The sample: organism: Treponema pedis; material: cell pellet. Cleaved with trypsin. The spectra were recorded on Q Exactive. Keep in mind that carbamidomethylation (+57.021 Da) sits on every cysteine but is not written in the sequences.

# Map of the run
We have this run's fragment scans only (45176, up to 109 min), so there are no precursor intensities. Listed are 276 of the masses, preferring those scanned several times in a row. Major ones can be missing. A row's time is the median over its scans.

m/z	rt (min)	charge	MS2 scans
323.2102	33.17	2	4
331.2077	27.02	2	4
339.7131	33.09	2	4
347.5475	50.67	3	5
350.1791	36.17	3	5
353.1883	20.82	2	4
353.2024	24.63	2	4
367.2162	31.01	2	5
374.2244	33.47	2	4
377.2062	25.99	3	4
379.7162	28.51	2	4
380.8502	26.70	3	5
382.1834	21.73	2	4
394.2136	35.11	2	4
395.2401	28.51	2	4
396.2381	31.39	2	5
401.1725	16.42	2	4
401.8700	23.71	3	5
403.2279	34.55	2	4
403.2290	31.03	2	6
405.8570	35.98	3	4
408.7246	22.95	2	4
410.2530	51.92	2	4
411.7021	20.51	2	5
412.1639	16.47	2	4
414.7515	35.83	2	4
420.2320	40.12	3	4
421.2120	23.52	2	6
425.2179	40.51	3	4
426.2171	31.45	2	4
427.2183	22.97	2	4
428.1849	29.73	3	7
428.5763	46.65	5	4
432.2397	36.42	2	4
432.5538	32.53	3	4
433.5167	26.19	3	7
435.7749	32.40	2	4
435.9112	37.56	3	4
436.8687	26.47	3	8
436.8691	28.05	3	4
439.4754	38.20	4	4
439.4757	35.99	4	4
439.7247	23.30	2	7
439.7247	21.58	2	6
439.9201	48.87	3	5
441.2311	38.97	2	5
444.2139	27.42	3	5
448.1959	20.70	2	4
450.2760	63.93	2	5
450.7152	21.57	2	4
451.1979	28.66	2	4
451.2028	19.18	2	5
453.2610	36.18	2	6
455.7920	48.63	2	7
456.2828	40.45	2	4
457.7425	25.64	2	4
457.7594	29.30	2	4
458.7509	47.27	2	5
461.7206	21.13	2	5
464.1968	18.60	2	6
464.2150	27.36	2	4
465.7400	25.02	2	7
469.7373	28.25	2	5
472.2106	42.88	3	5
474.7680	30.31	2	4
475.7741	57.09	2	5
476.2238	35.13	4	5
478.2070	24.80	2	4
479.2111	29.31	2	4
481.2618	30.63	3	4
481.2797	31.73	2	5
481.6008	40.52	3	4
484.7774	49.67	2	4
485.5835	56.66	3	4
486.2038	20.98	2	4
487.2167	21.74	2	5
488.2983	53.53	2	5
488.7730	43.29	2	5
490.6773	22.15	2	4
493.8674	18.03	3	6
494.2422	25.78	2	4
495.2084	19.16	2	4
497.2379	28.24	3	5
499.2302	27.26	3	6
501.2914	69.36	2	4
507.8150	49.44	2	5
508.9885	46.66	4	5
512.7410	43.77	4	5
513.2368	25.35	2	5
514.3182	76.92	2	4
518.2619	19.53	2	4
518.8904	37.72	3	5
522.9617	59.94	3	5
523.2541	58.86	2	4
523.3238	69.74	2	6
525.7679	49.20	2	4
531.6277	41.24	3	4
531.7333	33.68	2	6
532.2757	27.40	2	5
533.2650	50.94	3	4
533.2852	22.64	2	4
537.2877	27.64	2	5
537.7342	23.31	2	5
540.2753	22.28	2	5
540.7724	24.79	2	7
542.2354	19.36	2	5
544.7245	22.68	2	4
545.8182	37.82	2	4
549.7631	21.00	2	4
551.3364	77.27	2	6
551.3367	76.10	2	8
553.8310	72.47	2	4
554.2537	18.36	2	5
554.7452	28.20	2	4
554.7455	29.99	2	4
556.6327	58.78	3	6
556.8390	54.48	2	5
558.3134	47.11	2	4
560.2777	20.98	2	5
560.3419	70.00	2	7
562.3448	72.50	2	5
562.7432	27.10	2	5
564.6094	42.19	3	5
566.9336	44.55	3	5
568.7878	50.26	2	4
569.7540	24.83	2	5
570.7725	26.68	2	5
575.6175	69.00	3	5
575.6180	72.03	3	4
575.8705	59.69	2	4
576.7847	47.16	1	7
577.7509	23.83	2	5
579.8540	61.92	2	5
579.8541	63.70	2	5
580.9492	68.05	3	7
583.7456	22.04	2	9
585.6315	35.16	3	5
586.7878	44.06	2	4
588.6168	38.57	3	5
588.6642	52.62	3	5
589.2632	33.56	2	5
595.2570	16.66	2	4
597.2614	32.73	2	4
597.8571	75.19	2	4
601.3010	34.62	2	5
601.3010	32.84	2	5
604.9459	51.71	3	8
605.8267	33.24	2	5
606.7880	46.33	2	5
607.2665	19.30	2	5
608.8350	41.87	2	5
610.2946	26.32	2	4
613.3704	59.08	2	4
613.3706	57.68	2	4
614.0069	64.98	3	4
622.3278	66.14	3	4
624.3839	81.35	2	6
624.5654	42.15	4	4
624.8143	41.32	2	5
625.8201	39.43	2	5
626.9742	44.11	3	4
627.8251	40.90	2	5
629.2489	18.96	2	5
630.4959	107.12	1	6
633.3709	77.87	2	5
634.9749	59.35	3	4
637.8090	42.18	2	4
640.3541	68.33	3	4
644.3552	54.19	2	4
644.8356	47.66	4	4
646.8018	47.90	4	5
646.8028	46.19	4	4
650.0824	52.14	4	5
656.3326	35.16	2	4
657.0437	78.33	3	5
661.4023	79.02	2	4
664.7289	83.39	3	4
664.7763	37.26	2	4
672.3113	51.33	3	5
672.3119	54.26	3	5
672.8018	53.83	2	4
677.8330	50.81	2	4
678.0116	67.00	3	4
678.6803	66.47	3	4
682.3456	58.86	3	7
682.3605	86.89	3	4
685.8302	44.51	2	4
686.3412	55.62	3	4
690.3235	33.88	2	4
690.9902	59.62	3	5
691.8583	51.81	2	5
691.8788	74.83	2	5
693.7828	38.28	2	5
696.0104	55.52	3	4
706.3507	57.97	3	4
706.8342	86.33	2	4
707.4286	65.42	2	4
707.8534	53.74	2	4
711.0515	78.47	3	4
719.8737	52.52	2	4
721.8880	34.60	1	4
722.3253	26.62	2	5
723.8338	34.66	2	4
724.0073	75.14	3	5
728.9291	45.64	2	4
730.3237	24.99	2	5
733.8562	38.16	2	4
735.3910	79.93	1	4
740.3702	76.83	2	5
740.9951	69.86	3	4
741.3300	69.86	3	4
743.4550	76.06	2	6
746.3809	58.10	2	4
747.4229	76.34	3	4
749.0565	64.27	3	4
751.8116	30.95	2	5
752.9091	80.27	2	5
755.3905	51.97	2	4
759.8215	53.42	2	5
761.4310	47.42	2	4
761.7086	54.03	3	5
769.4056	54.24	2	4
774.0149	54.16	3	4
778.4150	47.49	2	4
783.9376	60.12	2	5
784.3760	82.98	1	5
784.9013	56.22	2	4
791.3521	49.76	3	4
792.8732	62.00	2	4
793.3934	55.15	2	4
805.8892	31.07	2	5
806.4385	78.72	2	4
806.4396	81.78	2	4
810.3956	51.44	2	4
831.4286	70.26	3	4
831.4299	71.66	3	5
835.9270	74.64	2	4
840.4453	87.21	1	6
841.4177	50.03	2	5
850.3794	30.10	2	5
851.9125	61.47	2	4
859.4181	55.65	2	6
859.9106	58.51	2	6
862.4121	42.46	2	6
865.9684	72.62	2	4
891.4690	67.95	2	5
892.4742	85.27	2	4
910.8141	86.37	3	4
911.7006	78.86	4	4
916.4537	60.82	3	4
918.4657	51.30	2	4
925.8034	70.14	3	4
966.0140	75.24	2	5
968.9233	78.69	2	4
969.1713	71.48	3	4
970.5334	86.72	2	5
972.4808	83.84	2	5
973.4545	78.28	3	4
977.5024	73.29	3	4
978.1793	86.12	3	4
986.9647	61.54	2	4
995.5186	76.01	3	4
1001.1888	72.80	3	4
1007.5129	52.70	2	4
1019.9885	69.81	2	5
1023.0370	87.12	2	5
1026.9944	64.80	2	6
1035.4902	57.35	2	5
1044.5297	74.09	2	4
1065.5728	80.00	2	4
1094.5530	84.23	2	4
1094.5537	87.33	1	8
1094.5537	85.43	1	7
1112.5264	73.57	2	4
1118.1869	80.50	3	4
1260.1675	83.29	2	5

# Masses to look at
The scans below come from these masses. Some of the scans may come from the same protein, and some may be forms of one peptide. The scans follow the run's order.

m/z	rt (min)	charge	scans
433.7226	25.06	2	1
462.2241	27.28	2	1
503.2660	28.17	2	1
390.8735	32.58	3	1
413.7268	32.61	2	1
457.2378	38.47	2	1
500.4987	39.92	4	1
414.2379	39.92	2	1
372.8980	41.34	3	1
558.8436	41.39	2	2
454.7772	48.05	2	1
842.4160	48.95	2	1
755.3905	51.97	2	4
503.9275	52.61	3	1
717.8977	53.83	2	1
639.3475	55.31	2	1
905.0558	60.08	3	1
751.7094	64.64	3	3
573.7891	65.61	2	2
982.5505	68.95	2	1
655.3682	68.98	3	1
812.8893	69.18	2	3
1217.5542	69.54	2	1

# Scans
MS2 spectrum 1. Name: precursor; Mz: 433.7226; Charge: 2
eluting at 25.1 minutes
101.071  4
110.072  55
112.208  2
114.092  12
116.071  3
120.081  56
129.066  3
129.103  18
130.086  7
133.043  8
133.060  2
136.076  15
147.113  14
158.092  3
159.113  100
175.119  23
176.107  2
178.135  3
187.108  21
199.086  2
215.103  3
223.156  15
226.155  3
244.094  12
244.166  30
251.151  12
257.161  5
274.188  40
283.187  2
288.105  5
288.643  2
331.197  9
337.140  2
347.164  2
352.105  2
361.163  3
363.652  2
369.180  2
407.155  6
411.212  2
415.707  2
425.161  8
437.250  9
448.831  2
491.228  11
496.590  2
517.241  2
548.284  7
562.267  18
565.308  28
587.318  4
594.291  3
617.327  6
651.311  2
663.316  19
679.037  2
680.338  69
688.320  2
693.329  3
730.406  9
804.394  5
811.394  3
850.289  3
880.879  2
Sequence: SVDQYVR
Estimated probability: 99%
Protein: ATPase AAA (TPE_2685, S5ZR49, Treponema pedis)
Fragment annotation:
101.071 → Q immonium
136.076 → Y immonium
158.092 → y(1)-NH3
159.113 → a(2)
175.119 → y(1)
187.108 → b(2)
215.103 → int. VD
244.094 → int. DQ
257.161 → y(2)-NH3
274.188 → y(2)
407.155 → int. DQY
437.250 → y(3)
548.284 → y(4)-NH3
565.308 → y(4)
663.316 → y(5)-NH3
680.338 → y(5)

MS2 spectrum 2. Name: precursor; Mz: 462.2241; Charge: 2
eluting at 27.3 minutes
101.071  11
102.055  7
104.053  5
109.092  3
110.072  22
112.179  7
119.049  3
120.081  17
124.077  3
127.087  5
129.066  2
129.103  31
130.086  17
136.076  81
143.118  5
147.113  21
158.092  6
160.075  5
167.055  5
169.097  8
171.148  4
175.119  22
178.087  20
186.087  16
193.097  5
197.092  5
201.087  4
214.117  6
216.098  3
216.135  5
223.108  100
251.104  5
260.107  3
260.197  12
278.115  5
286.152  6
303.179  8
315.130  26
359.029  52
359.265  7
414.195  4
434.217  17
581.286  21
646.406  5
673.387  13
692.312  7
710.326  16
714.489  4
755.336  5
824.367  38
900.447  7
Sequence: VNEFMQR
Estimated probability: 99%
Protein: ATPase AAA (TPE_2685, S5ZR49, Treponema pedis)
Fragment annotation:
101.071 → Q immonium
102.055 → E immonium
104.053 → M immonium
120.081 → F immonium
158.092 → y(1)-NH3
175.119 → y(1)
197.092 → b(2)-NH3
214.117 → b(2)
286.152 → y(2)-NH3
303.179 → y(2)
434.217 → y(3)
581.286 → y(4)
692.312 → y(5)-H2O
710.326 → y(5)
824.367 → y(6)

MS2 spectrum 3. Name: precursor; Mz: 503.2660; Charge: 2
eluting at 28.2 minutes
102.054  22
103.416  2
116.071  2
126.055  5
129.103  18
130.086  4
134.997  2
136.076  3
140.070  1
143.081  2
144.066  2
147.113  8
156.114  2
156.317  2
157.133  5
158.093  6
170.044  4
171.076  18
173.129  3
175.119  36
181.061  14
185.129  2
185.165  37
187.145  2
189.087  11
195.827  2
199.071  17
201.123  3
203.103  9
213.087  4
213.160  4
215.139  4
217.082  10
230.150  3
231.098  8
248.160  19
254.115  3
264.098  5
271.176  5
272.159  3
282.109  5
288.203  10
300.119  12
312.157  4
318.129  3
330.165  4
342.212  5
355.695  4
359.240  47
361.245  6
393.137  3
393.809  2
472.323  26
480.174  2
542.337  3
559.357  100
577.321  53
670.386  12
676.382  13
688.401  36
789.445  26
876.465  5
Sequence: ESTESIALR
Estimated probability: 99%
Protein: ATPase AAA (TPE_2685, S5ZR49, Treponema pedis)
Fragment annotation:
102.054 → a(1)
157.133 → int. IA-CO
158.093 → y(1)-NH3
173.129 → int. SI-CO
175.119 → y(1)
185.129 → int. IA
189.087 → a(2)
199.071 → b(2)-H2O
201.123 → int. SI
203.103 → int. TE-CO
213.087 → int. TE-H2O
217.082 → b(2)
231.098 → int. TE
271.176 → y(2)-NH3
272.159 → int. SIA
288.203 → y(2)
300.119 → b(3)-H2O
312.157 → int. ESI-H2O
318.129 → b(3)
330.165 → int. ESI
342.212 → y(3)-NH3
359.240 → y(3)
472.323 → y(4)
559.357 → y(5)
670.386 → y(6)-H2O
688.401 → y(6)
789.445 → y(7)

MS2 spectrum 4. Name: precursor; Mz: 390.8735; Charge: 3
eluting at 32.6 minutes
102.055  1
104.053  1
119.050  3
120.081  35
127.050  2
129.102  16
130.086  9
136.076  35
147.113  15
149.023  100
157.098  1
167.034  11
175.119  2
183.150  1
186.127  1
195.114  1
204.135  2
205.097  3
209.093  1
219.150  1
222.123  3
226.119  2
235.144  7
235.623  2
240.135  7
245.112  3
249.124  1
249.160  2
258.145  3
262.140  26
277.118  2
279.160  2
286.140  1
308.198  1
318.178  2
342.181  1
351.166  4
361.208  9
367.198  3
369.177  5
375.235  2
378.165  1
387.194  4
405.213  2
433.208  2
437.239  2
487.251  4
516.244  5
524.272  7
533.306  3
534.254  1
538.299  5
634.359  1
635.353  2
Sequence: EKEFLYVDK
Estimated probability: 99%
Protein: ATPase AAA (TPE_2685, S5ZR49, Treponema pedis)
Fragment annotation:
102.055 → a(1)
120.081 → F immonium
129.102 → y(1)-H2O
130.086 → y(1)-NH3
136.076 → Y immonium
147.113 → y(1)
240.135 → b(2)-H2O
245.112 → y(2)-NH3
249.124 → int. EF-CO
258.145 → b(2)
262.140 → y(2)
277.118 → int. EF
361.208 → y(3)
369.177 → b(3)-H2O
378.165 → int. YVD
405.213 → int. KEF
516.244 → b(4)-H2O
524.272 → y(4)
534.254 → b(4)

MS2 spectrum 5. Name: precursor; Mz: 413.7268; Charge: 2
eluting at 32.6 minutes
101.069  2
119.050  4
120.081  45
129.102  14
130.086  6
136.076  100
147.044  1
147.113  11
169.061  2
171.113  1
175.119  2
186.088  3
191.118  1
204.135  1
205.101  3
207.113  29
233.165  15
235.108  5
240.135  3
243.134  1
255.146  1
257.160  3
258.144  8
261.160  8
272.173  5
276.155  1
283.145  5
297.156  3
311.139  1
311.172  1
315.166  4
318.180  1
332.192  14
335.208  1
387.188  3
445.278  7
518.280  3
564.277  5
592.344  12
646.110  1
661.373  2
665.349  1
Sequence: AYFLGQK
Estimated probability: 95%
Protein: ATPase AAA (TPE_2685, S5ZR49, Treponema pedis)
Fragment annotation:
101.069 → Q immonium
120.081 → F immonium
129.102 → y(1)-H2O
130.086 → y(1)-NH3
136.076 → Y immonium
147.113 → y(1)
171.113 → int. LG
186.088 → int. GQ
207.113 → a(2)
233.165 → int. FL-CO
235.108 → b(2)
257.160 → y(2)-H2O
258.144 → y(2)-NH3
261.160 → int. FL
283.145 → int. YF-CO
311.139 → int. YF
315.166 → y(3)-NH3
318.180 → int. FLG
332.192 → y(3)
445.278 → y(4)
592.344 → y(5)

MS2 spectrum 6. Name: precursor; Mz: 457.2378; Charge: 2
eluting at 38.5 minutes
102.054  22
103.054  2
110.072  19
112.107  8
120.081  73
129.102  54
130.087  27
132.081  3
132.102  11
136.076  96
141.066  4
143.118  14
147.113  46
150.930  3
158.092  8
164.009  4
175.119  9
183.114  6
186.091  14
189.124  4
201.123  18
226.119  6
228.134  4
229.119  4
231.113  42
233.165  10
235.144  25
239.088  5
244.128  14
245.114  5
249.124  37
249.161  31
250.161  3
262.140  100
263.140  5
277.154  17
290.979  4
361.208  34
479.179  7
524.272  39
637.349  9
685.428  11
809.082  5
Relative to scan 4, the neutral mass is about 257.14 Da lighter. Shared peaks include that scan's y(1), y(2), y(3) and y(4).
Sequence: EFLYVDK
Estimated probability: 90%
Protein: ATPase AAA (TPE_2685, S5ZR49, Treponema pedis)
Fragment annotation:
102.054 → a(1)
120.081 → F immonium
129.102 → y(1)-H2O
130.087 → y(1)-NH3
136.076 → Y immonium
147.113 → y(1)
235.144 → int. YV-CO
244.128 → y(2)-H2O
245.114 → y(2)-NH3
249.124 → a(2)
249.161 → int. LY-CO
262.140 → y(2)
263.140 → int. YV
277.154 → int. LY
361.208 → y(3)
524.272 → y(4)
637.349 → y(5)

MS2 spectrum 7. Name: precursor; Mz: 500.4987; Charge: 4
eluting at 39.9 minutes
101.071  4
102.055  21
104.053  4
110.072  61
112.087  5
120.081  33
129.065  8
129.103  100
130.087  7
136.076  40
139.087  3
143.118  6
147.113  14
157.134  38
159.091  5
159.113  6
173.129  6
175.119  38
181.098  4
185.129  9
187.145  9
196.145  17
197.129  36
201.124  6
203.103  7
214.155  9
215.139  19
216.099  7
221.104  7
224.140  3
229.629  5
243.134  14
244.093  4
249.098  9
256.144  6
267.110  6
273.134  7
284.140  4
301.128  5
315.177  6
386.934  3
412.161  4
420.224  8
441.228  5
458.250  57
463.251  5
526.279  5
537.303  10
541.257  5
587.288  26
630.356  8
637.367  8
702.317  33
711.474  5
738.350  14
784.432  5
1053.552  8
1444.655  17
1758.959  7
Sequence: QLAIEHYENAKDEPWR
Estimated probability: 90%
Protein: a variant or close relative of ATPase AAA (TPE_2685, S5ZR49, Treponema pedis)
Fragment annotation:
101.071 → a(1)
102.055 → E immonium
110.072 → H immonium
112.087 → R-NH3 immonium
136.076 → Y immonium
159.091 → W immonium
175.119 → y(1)
214.155 → a(2)
224.140 → b(2)-H2O
229.629 → y(3) 2+
441.228 → y(3)-NH3
458.250 → y(3)
537.303 → b(5)-H2O
541.257 → b(9)-NH3 2+
587.288 → y(4)
702.317 → y(5)
1444.655 → y(11)

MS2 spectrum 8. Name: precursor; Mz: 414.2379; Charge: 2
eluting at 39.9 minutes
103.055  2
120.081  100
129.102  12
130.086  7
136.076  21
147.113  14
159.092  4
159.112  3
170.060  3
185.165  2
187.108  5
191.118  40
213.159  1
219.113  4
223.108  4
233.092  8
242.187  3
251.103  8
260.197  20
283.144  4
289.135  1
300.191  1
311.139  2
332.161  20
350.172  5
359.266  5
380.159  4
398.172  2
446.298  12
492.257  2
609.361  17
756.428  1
Sequence: AFYSVIK
Estimated probability: 50%
Competing matches: AFYSVLK (prob. 50%)
Mass alone cannot separate the I and L versions.
Protein: ATPase AAA (TPE_2685, S5ZR49, Treponema pedis)
Fragment annotation (best match):
120.081 → F immonium
129.102 → y(1)-H2O
130.086 → y(1)-NH3
136.076 → Y immonium
147.113 → y(1)
159.112 → int. SV-CO
185.165 → int. VI-CO
187.108 → int. SV
191.118 → a(2)
213.159 → int. VI
219.113 → b(2)
223.108 → int. YS-CO
233.092 → int. YS-H2O
242.187 → y(2)-H2O
251.103 → int. YS
260.197 → y(2)
283.144 → int. FY-CO
300.191 → int. SVI
311.139 → int. FY
332.161 → int. YSV-H2O
350.172 → int. YSV
359.266 → y(3)
380.159 → int. FYS-H2O
398.172 → int. FYS
446.298 → y(4)
609.361 → y(5)
756.428 → y(6)

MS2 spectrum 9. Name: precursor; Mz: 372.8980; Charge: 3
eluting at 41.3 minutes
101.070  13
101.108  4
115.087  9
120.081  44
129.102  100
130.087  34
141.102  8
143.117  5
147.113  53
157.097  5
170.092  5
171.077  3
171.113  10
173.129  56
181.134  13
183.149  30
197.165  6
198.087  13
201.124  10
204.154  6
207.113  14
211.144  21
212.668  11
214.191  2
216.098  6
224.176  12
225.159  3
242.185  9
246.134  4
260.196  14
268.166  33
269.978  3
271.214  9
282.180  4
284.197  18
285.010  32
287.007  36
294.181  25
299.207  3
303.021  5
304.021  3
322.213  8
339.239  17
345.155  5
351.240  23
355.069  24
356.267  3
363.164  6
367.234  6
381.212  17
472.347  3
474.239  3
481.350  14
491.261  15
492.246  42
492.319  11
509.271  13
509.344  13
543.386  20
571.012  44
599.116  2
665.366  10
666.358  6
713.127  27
Sequence: KLPIGVQSFK
Estimated probability: 99%
Protein: ATPase AAA (TPE_2685, S5ZR49, Treponema pedis)
Fragment annotation:
101.070 → Q immonium
101.108 → a(1)
120.081 → F immonium
129.102 → y(1)-H2O
130.087 → y(1)-NH3
147.113 → y(1)
214.191 → a(2)
224.176 → b(2)-H2O
225.159 → b(2)-NH3
242.185 → b(2)
246.134 → y(4)-H2O 2+
268.166 → int. PIG
294.181 → y(2)
322.213 → b(3)-NH3
339.239 → b(3)
345.155 → int. QSF-H2O
363.164 → int. QSF
367.234 → int. PIGV
381.212 → y(3)
481.350 → a(5)
491.261 → y(4)-H2O
492.246 → y(4)-NH3
492.319 → b(5)-NH3
509.271 → y(4)
509.344 → b(5)
665.366 → y(6)

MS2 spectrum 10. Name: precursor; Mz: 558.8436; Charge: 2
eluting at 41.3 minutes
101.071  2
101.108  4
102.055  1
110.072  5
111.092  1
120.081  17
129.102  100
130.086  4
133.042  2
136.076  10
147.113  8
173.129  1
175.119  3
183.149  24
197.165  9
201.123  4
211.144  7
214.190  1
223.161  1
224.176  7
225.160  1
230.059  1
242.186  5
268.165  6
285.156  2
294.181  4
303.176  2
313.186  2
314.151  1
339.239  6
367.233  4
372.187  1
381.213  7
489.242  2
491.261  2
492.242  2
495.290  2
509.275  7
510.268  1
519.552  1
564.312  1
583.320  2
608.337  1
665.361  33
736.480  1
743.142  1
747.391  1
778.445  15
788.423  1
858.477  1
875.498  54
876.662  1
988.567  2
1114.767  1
The same neutral mass as scan 9, at another charge and at about the same time. Shared peaks include scan 9's b(2), b(3), y(1), y(2), y(3), y(4) and y(6).
Sequence: KLPIGVQSFK
Estimated probability: 99%
Protein: ATPase AAA (TPE_2685, S5ZR49, Treponema pedis)
Fragment annotation:
101.071 → Q immonium
101.108 → a(1)
120.081 → F immonium
129.102 → y(1)-H2O
130.086 → y(1)-NH3
147.113 → y(1)
183.149 → int. LP-CO
211.144 → int. LP
214.190 → a(2)
224.176 → b(2)-H2O
225.160 → b(2)-NH3
242.186 → b(2)
268.165 → int. PIG
285.156 → int. GVQ
294.181 → y(2)
339.239 → b(3)
367.233 → int. PIGV
372.187 → int. GVQS
381.213 → y(3)
491.261 → y(4)-H2O
492.242 → y(4)-NH3
495.290 → int. PIGVQ
509.275 → y(4)
608.337 → y(5)
665.361 → y(6)
778.445 → y(7)
858.477 → y(8)-NH3
875.498 → y(8)

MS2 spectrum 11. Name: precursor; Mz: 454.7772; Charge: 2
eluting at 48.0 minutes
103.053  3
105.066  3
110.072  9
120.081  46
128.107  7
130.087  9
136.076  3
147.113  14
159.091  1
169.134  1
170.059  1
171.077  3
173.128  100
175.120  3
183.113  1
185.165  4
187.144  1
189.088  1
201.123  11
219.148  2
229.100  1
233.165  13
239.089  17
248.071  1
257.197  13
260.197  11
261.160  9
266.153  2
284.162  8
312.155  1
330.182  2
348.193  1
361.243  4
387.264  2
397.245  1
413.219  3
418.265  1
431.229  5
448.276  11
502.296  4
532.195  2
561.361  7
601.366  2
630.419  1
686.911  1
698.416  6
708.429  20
Sequence: SLFLSTLK
Estimated probability: 99%
Protein: ATPase AAA (TPE_2685, S5ZR49, Treponema pedis)
Fragment annotation:
120.081 → F immonium
130.087 → y(1)-NH3
147.113 → y(1)
171.077 → int. ST-H2O
173.128 → a(2)
183.113 → b(2)-H2O
189.088 → int. ST
201.123 → b(2)
233.165 → int. LF-CO
260.197 → y(2)
261.160 → int. LF
330.182 → b(3)-H2O
348.193 → b(3)
361.243 → y(3)
448.276 → y(4)
561.361 → y(5)
708.429 → y(6)

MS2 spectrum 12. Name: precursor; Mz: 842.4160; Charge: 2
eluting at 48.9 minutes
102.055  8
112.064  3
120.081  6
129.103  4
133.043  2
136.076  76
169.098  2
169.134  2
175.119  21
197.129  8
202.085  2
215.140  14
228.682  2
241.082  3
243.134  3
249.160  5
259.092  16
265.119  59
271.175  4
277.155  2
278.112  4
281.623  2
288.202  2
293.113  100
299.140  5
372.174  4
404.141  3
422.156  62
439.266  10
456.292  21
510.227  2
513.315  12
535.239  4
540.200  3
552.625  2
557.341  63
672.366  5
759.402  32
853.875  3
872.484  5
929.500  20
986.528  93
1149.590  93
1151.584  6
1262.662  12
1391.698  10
Sequence: YEEIYGGISDTPALR
Estimated probability: 99%
Protein: a variant or close relative of ATPase AAA (TPE_2685, S5ZR49, Treponema pedis)
Fragment annotation:
102.055 → E immonium
136.076 → Y immonium
169.098 → int. PA
175.119 → y(1)
215.140 → int. EI-CO
241.082 → int. EE-H2O
243.134 → int. EI
249.160 → int. IY-CO
259.092 → int. EE
265.119 → a(2)
271.175 → y(2)-NH3
277.155 → int. IY
278.112 → int. YGG
288.202 → y(2)
293.113 → b(2)
372.174 → int. EEI
404.141 → b(3)-H2O
422.156 → b(3)
439.266 → y(4)-NH3
456.292 → y(4)
535.239 → b(4)
557.341 → y(5)
672.366 → y(6)
759.402 → y(7)
872.484 → y(8)
929.500 → y(9)
986.528 → y(10)
1149.590 → y(11)
1262.662 → y(12)

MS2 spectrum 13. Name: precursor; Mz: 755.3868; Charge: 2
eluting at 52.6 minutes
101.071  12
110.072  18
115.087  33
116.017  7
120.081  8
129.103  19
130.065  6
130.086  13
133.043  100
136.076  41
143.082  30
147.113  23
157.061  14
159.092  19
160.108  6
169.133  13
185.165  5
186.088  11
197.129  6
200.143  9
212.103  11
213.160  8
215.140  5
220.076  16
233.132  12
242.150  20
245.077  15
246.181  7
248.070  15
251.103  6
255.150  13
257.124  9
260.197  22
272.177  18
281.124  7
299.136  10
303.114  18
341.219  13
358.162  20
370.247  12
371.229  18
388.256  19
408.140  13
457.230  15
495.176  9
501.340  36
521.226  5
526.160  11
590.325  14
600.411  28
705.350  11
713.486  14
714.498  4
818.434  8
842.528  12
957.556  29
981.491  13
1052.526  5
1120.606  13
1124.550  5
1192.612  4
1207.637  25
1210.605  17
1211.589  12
Sequence: AACSYDEIVLQLK
Estimated probability: 99%
Protein: ATPase AAA (TPE_2685, S5ZR49, Treponema pedis)
Fragment annotation:
101.071 → Q immonium
115.087 → a(2)
129.103 → y(1)-H2O
130.086 → y(1)-NH3
133.043 → C(cam) immonium
136.076 → Y immonium
143.082 → b(2)
147.113 → y(1)
260.197 → y(2)
303.114 → b(3)
341.219 → int. VLQ
358.162 → int. DEI
370.247 → y(3)-H2O
371.229 → y(3)-NH3
388.256 → y(3)
408.140 → int. YDE
457.230 → int. DEIV
495.176 → int. SYDE
501.340 → y(4)
521.226 → int. YDEI
526.160 → int. CSYD
600.411 → y(5)
713.486 → y(6)
842.528 → y(7)
957.556 → y(8)
1120.606 → y(9)
1207.637 → y(10)
Probable second peptide in the scan: WLSAAYIDASTGVR, 2+, precursor 755.39. Ions: y(6) 590.325, y(7) 705.350, y(8) 818.434, y(12) 1210.605

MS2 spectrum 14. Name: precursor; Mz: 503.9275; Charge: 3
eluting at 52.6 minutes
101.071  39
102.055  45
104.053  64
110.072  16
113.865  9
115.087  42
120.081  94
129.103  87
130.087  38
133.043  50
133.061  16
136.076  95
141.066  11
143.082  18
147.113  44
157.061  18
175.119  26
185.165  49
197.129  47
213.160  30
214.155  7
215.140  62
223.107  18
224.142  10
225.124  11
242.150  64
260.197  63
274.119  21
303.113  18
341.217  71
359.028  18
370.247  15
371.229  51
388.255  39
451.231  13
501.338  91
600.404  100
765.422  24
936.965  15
Same neutral mass as scan 13, in a different charge state and at about the same time. Shared peaks include that scan's b(2), b(3), y(1), y(2), y(3), y(4) and y(5).
Sequence: AACSYDEIVLQLK
Estimated probability: 99%
Protein: ATPase AAA (TPE_2685, S5ZR49, Treponema pedis)
Fragment annotation:
101.071 → Q immonium
102.055 → E immonium
115.087 → a(2)
129.103 → y(1)-H2O
130.087 → y(1)-NH3
133.043 → C(cam) immonium
136.076 → Y immonium
143.082 → b(2)
147.113 → y(1)
260.197 → y(2)
303.113 → b(3)
341.217 → int. VLQ
370.247 → y(3)-H2O
371.229 → y(3)-NH3
388.255 → y(3)
501.338 → y(4)
600.404 → y(5)

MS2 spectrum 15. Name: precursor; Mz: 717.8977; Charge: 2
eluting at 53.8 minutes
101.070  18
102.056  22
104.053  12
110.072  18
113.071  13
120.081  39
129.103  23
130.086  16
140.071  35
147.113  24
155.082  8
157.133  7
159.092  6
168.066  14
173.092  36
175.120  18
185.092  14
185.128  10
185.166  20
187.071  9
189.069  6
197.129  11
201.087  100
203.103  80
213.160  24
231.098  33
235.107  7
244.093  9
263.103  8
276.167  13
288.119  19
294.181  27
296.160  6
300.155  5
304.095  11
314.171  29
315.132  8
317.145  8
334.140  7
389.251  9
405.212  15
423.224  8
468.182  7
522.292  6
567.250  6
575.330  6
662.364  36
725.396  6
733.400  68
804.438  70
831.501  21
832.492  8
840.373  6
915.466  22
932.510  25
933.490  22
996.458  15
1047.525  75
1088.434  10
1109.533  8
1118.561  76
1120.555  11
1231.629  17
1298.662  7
Sequence: IVLIGVSFNSEEK
Estimated probability: 70%
Protein: a variant or close relative of ATPase AAA (TPE_2685, S5ZR49, Treponema pedis), if the peptide is right
Fragment annotation:
102.056 → E immonium
120.081 → F immonium
129.103 → y(1)-H2O
130.086 → y(1)-NH3
147.113 → y(1)
185.166 → a(2)
213.160 → b(2)
840.373 → y(7)
996.458 → y(9)
1109.533 → y(10)
Probable second peptide in the scan: TEGMDFAVSDHQPVIVEFK, 3+, precursor 717.02. Ions: b(2) 231.098, b(3) 288.119, y(2) 294.181, y(3) 423.224, y(4) 522.292, y(7) 831.501

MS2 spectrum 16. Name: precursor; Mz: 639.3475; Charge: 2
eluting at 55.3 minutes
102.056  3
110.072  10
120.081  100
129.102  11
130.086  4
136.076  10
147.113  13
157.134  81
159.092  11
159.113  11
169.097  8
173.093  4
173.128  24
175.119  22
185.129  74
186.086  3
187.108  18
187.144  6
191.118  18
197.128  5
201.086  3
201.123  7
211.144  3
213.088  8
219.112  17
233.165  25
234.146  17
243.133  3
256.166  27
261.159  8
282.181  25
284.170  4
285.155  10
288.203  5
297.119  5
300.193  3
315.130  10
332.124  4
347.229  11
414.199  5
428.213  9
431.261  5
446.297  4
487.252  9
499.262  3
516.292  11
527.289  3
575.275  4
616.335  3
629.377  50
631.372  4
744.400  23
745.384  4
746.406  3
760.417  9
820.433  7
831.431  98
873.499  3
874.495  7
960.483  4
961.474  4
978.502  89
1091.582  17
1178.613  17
Sequence: VSIFSDLNNLR
Estimated probability: 99%
Protein: ATPase AAA (TPE_2685, S5ZR49, Treponema pedis)
Fragment annotation:
120.081 → F immonium
159.113 → a(2)
169.097 → b(2)-H2O
173.128 → int. SI-CO
175.119 → y(1)
187.108 → b(2)
201.123 → int. SI
233.165 → int. IF-CO
261.159 → int. IF
282.181 → b(3)-H2O
288.203 → y(2)
300.193 → b(3)
499.262 → y(4)-NH3
516.292 → y(4)
629.377 → y(5)
744.400 → y(6)
831.431 → y(7)
960.483 → y(8)-H2O
961.474 → y(8)-NH3
978.502 → y(8)
1091.582 → y(9)
1178.613 → y(10)

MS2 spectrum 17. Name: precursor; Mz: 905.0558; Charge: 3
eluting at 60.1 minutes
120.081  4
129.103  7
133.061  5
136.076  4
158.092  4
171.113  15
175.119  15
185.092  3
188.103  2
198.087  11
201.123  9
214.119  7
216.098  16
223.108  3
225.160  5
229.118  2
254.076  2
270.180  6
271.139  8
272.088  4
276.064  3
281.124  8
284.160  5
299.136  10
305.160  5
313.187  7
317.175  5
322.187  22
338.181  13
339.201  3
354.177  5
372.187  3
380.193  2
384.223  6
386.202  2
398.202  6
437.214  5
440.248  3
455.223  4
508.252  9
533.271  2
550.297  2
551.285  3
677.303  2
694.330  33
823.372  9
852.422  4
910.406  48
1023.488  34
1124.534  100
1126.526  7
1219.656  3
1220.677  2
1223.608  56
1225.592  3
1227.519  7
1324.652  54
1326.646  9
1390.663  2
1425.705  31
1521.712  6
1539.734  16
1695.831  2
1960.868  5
Sequence: DCSYNIPDLDGHVEMDAAGLSDYR
Estimated probability: 90%
Protein: ATPase AAA (TPE_2685, S5ZR49, Treponema pedis)
Fragment annotation:
136.076 → Y immonium
158.092 → y(1)-NH3
175.119 → y(1)
276.064 → b(2)
338.181 → y(2)
852.422 → y(8)
1227.519 → y(11)
1960.868 → y(18)
Probable second peptide in the scan: IGVNTTVTLSEWGEFR, 2+, precursor 904.96. Ions: b(2) 171.113, b(3) 270.180, y(2) 322.187, b(4) 384.223, y(4) 508.252, y(5) 694.330, y(6) 823.372, y(7) 910.406, y(8) 1023.488, y(9) 1124.534, y(10) 1223.608, y(11) 1324.652, y(12) 1425.705, y(13) 1539.734, y(15) 1695.831

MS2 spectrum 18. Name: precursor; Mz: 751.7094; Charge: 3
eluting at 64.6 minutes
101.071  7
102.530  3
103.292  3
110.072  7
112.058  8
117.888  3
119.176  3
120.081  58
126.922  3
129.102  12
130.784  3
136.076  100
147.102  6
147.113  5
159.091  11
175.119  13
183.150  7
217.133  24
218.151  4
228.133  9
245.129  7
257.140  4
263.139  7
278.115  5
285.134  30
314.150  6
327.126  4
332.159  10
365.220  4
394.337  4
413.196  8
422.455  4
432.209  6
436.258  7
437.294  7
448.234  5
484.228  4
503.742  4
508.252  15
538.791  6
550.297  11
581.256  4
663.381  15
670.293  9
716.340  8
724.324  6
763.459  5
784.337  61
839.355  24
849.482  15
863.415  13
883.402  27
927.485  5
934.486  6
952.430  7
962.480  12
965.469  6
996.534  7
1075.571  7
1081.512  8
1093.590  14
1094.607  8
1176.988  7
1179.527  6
Sequence: FHQAGENVYNPFSVINAFAK
Estimated probability: 99%
Protein: ATPase AAA (TPE_2685, S5ZR49, Treponema pedis)
Fragment annotation:
101.071 → Q immonium
110.072 → H immonium
120.081 → F immonium
129.102 → y(1)-H2O
136.076 → Y immonium
147.113 → y(1)
217.133 → int. PF-CO
218.151 → y(2)
228.133 → int. IN
245.129 → int. PF
257.140 → a(2)
263.139 → int. VY
278.115 → int. YN
285.134 → b(2)
314.150 → int. PFS-H2O
332.159 → int. PFS
365.220 → y(3)
413.196 → b(3)
436.258 → y(4)
484.228 → b(4)
538.791 → y(10)-NH3 2+
550.297 → y(5)
663.381 → y(6)
670.293 → b(6)
784.337 → b(7)
849.482 → y(8)
883.402 → b(8)
1093.590 → y(10)

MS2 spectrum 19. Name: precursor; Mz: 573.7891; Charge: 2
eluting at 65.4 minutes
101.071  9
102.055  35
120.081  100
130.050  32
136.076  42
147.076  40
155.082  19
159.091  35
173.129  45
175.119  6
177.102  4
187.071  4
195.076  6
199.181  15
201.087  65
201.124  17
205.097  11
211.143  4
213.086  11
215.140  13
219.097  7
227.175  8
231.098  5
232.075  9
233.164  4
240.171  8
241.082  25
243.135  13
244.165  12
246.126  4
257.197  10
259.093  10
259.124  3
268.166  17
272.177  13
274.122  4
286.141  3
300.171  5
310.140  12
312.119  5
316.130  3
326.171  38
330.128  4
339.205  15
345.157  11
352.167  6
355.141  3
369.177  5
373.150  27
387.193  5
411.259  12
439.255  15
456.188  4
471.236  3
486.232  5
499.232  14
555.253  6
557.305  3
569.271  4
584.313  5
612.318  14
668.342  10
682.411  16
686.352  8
Sequence: TVGEWIIEEA
Estimated probability: 90%
Protein: a variant or close relative of ATPase AAA (TPE_2685, S5ZR49, Treponema pedis)
Fragment annotation:
102.055 → E immonium
159.091 → W immonium
173.129 → a(2)
201.087 → y(2)-H2O
201.124 → b(2)
219.097 → y(2)
286.141 → int. VGE
330.128 → y(3)-H2O
355.141 → int. GEW-H2O
369.177 → b(4)-H2O
373.150 → int. GEW
387.193 → b(4)
486.232 → int. GEWI
555.253 → b(5)-H2O
668.342 → b(6)-H2O
686.352 → b(6)

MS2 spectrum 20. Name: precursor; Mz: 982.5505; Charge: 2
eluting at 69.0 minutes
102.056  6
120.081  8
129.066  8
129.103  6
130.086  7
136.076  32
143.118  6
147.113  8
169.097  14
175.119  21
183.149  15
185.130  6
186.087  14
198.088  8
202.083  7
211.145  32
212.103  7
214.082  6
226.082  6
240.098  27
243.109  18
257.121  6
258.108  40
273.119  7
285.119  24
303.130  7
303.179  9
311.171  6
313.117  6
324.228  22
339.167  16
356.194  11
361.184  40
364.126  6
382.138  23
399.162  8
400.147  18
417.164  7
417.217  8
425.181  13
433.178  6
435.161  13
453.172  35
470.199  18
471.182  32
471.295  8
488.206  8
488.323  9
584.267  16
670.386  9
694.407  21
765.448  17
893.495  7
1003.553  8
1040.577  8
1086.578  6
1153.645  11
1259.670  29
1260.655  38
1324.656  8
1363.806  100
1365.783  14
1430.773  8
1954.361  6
Sequence: ANSGSAIPILFQAGYLTIK
Estimated probability: 98%
Protein: ATPase AAA (TPE_2685, S5ZR49, Treponema pedis)
Fragment annotation:
120.081 → F immonium
129.103 → y(1)-H2O
130.086 → y(1)-NH3
136.076 → Y immonium
147.113 → y(1)
186.087 → b(2)
273.119 → b(3)
303.130 → int. SGSA
313.117 → b(4)-NH3
324.228 → int. IPI
399.162 → b(5)-H2O
400.147 → b(5)-NH3
470.199 → b(6)-H2O
471.182 → b(6)-NH3
471.295 → int. PILF
488.206 → b(6)
584.267 → b(7)-NH3
670.386 → int. PILFQA
694.407 → y(6)
765.448 → y(7)
893.495 → y(8)
1040.577 → y(9)
1153.645 → y(10)
1363.806 → y(12)

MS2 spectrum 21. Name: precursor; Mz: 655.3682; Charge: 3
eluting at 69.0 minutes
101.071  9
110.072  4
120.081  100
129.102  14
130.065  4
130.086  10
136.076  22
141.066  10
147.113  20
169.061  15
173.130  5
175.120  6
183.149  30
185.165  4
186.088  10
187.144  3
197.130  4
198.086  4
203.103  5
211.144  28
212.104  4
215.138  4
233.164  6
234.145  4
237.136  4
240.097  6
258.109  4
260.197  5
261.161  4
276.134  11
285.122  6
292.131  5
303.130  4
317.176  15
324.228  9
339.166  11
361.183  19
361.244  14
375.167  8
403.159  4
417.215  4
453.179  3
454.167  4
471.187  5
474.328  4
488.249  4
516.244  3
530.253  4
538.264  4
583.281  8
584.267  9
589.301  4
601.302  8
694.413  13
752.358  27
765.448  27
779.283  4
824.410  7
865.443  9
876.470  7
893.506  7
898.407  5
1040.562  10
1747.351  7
Same neutral mass as scan 20, at another charge and at about the same time. Shared peaks include that scan's b(2), y(1), y(6), y(7), y(8) and y(9).
Sequence: ANSGSAIPILFQAGYLTIK
Estimated probability: 99%
Protein: ATPase AAA (TPE_2685, S5ZR49, Treponema pedis)
Fragment annotation:
101.071 → Q immonium
120.081 → F immonium
129.102 → y(1)-H2O
130.086 → y(1)-NH3
136.076 → Y immonium
147.113 → y(1)
169.061 → b(2)-NH3
183.149 → int. IP-CO
186.088 → b(2)
187.144 → int. LT-CO
197.130 → int. LT-H2O
211.144 → int. IP
215.138 → int. LT
233.164 → int. LF-CO
260.197 → y(2)
261.161 → int. LF
276.134 → int. FQ
292.131 → int. AGY
303.130 → int. SGSA
324.228 → int. IPI
361.244 → y(3)
471.187 → b(6)-NH3
474.328 → y(4)
583.281 → b(7)-H2O
584.267 → b(7)-NH3
601.302 → b(7)
694.413 → y(6)
765.448 → y(7)
876.470 → y(8)-NH3
893.506 → y(8)
1040.562 → y(9)

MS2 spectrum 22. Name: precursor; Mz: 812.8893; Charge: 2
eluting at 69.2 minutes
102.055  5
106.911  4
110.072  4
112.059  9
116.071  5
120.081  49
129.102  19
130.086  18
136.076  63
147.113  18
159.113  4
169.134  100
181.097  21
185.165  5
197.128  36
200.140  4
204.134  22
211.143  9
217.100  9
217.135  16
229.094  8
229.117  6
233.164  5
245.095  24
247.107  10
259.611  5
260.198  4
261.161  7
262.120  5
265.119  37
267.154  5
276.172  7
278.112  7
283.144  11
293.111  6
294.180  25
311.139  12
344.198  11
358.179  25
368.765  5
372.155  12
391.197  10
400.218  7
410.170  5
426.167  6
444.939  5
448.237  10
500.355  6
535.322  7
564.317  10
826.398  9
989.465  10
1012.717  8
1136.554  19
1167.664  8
Sequence: EYPVFYFDFNVGK
Estimated probability: 99%
Protein: a variant or close relative of ATPase AAA (TPE_2685, S5ZR49, Treponema pedis)
Fragment annotation:
102.055 → a(1)
120.081 → F immonium
129.102 → y(1)-H2O
130.086 → y(1)-NH3
136.076 → Y immonium
147.113 → y(1)
204.134 → y(2)
265.119 → a(2)
293.111 → b(2)
344.198 → int. PVF
372.155 → b(3)-H2O
400.218 → y(4)-NH3
410.170 → int. FDF
426.167 → int. YFD
564.317 → y(5)
826.398 → y(7)
989.465 → y(8)
1136.554 → y(9)

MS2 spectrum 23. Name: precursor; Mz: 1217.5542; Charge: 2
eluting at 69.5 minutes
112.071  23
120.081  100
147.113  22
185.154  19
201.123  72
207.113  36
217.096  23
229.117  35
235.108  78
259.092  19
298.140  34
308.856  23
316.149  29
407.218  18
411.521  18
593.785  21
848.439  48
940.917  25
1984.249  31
Sequence: DISFEEDFSSVCGLTQTELEK
Estimated probability: 60%
Protein: ATPase AAA (TPE_2685, S5ZR49, Treponema pedis), if the peptide is right
Fragment annotation:
120.081 → F immonium
147.113 → y(1)
201.123 → a(2)
207.113 → int. SF-CO
217.096 → int. SF-H2O
229.117 → b(2)
235.108 → int. SF
259.092 → int. EE
298.140 → b(3)-H2O
316.149 → b(3)
848.439 → y(7)

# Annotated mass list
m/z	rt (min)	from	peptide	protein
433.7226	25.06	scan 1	SVDQYVR	ATPase AAA (S5ZR49)
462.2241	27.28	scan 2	VNEFMQR	ATPase AAA (S5ZR49)
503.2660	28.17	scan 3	ESTESIALR	ATPase AAA (S5ZR49)
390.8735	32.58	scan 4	EKEFLYVDK	ATPase AAA (S5ZR49)
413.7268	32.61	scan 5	AYFLGQK	ATPase AAA (S5ZR49)
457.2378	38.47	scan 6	EFLYVDK	ATPase AAA (S5ZR49)
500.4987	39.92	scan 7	QLAIEHYENAKDEPWR	a variant or close relative of ATPase AAA (S5ZR49)
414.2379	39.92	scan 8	AFYSVIK (I or L uncertain)	ATPase AAA (S5ZR49)
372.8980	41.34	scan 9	KLPIGVQSFK	ATPase AAA (S5ZR49)
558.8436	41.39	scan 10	KLPIGVQSFK	ATPase AAA (S5ZR49)
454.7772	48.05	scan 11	SLFLSTLK	ATPase AAA (S5ZR49)
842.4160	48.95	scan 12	YEEIYGGISDTPALR	a variant or close relative of ATPase AAA (S5ZR49)
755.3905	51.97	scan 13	AACSYDEIVLQLK	ATPase AAA (S5ZR49)
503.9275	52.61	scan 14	AACSYDEIVLQLK	ATPase AAA (S5ZR49)
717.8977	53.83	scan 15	IVLIGVSFNSEEK (uncertain)	a variant or close relative of ATPase AAA (S5ZR49), if the peptide is right
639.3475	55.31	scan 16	VSIFSDLNNLR	ATPase AAA (S5ZR49)
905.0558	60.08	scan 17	DCSYNIPDLDGHVEMDAAGLSDYR	ATPase AAA (S5ZR49)
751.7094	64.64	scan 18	FHQAGENVYNPFSVINAFAK	ATPase AAA (S5ZR49)
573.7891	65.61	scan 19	TVGEWIIEEA	a variant or close relative of ATPase AAA (S5ZR49)
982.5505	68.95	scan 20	ANSGSAIPILFQAGYLTIK	ATPase AAA (S5ZR49)
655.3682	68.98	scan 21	ANSGSAIPILFQAGYLTIK	ATPase AAA (S5ZR49)
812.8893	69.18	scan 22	EYPVFYFDFNVGK	a variant or close relative of ATPase AAA (S5ZR49)
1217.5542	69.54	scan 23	DISFEEDFSSVCGLTQTELEK (uncertain)	ATPase AAA (S5ZR49), if the peptide is right

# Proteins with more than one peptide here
- Scans 1, 2, 3, 4, 5, 6, 7, 8, 9, 10, 11, 12, 13, 14, 16, 17, 18, 19, 20, 21 and 22: 18 peptides of ATPase AAA (TPE_2685, S5ZR49, Treponema pedis) or of its close relatives. Scans 15 and 23 may belong here too.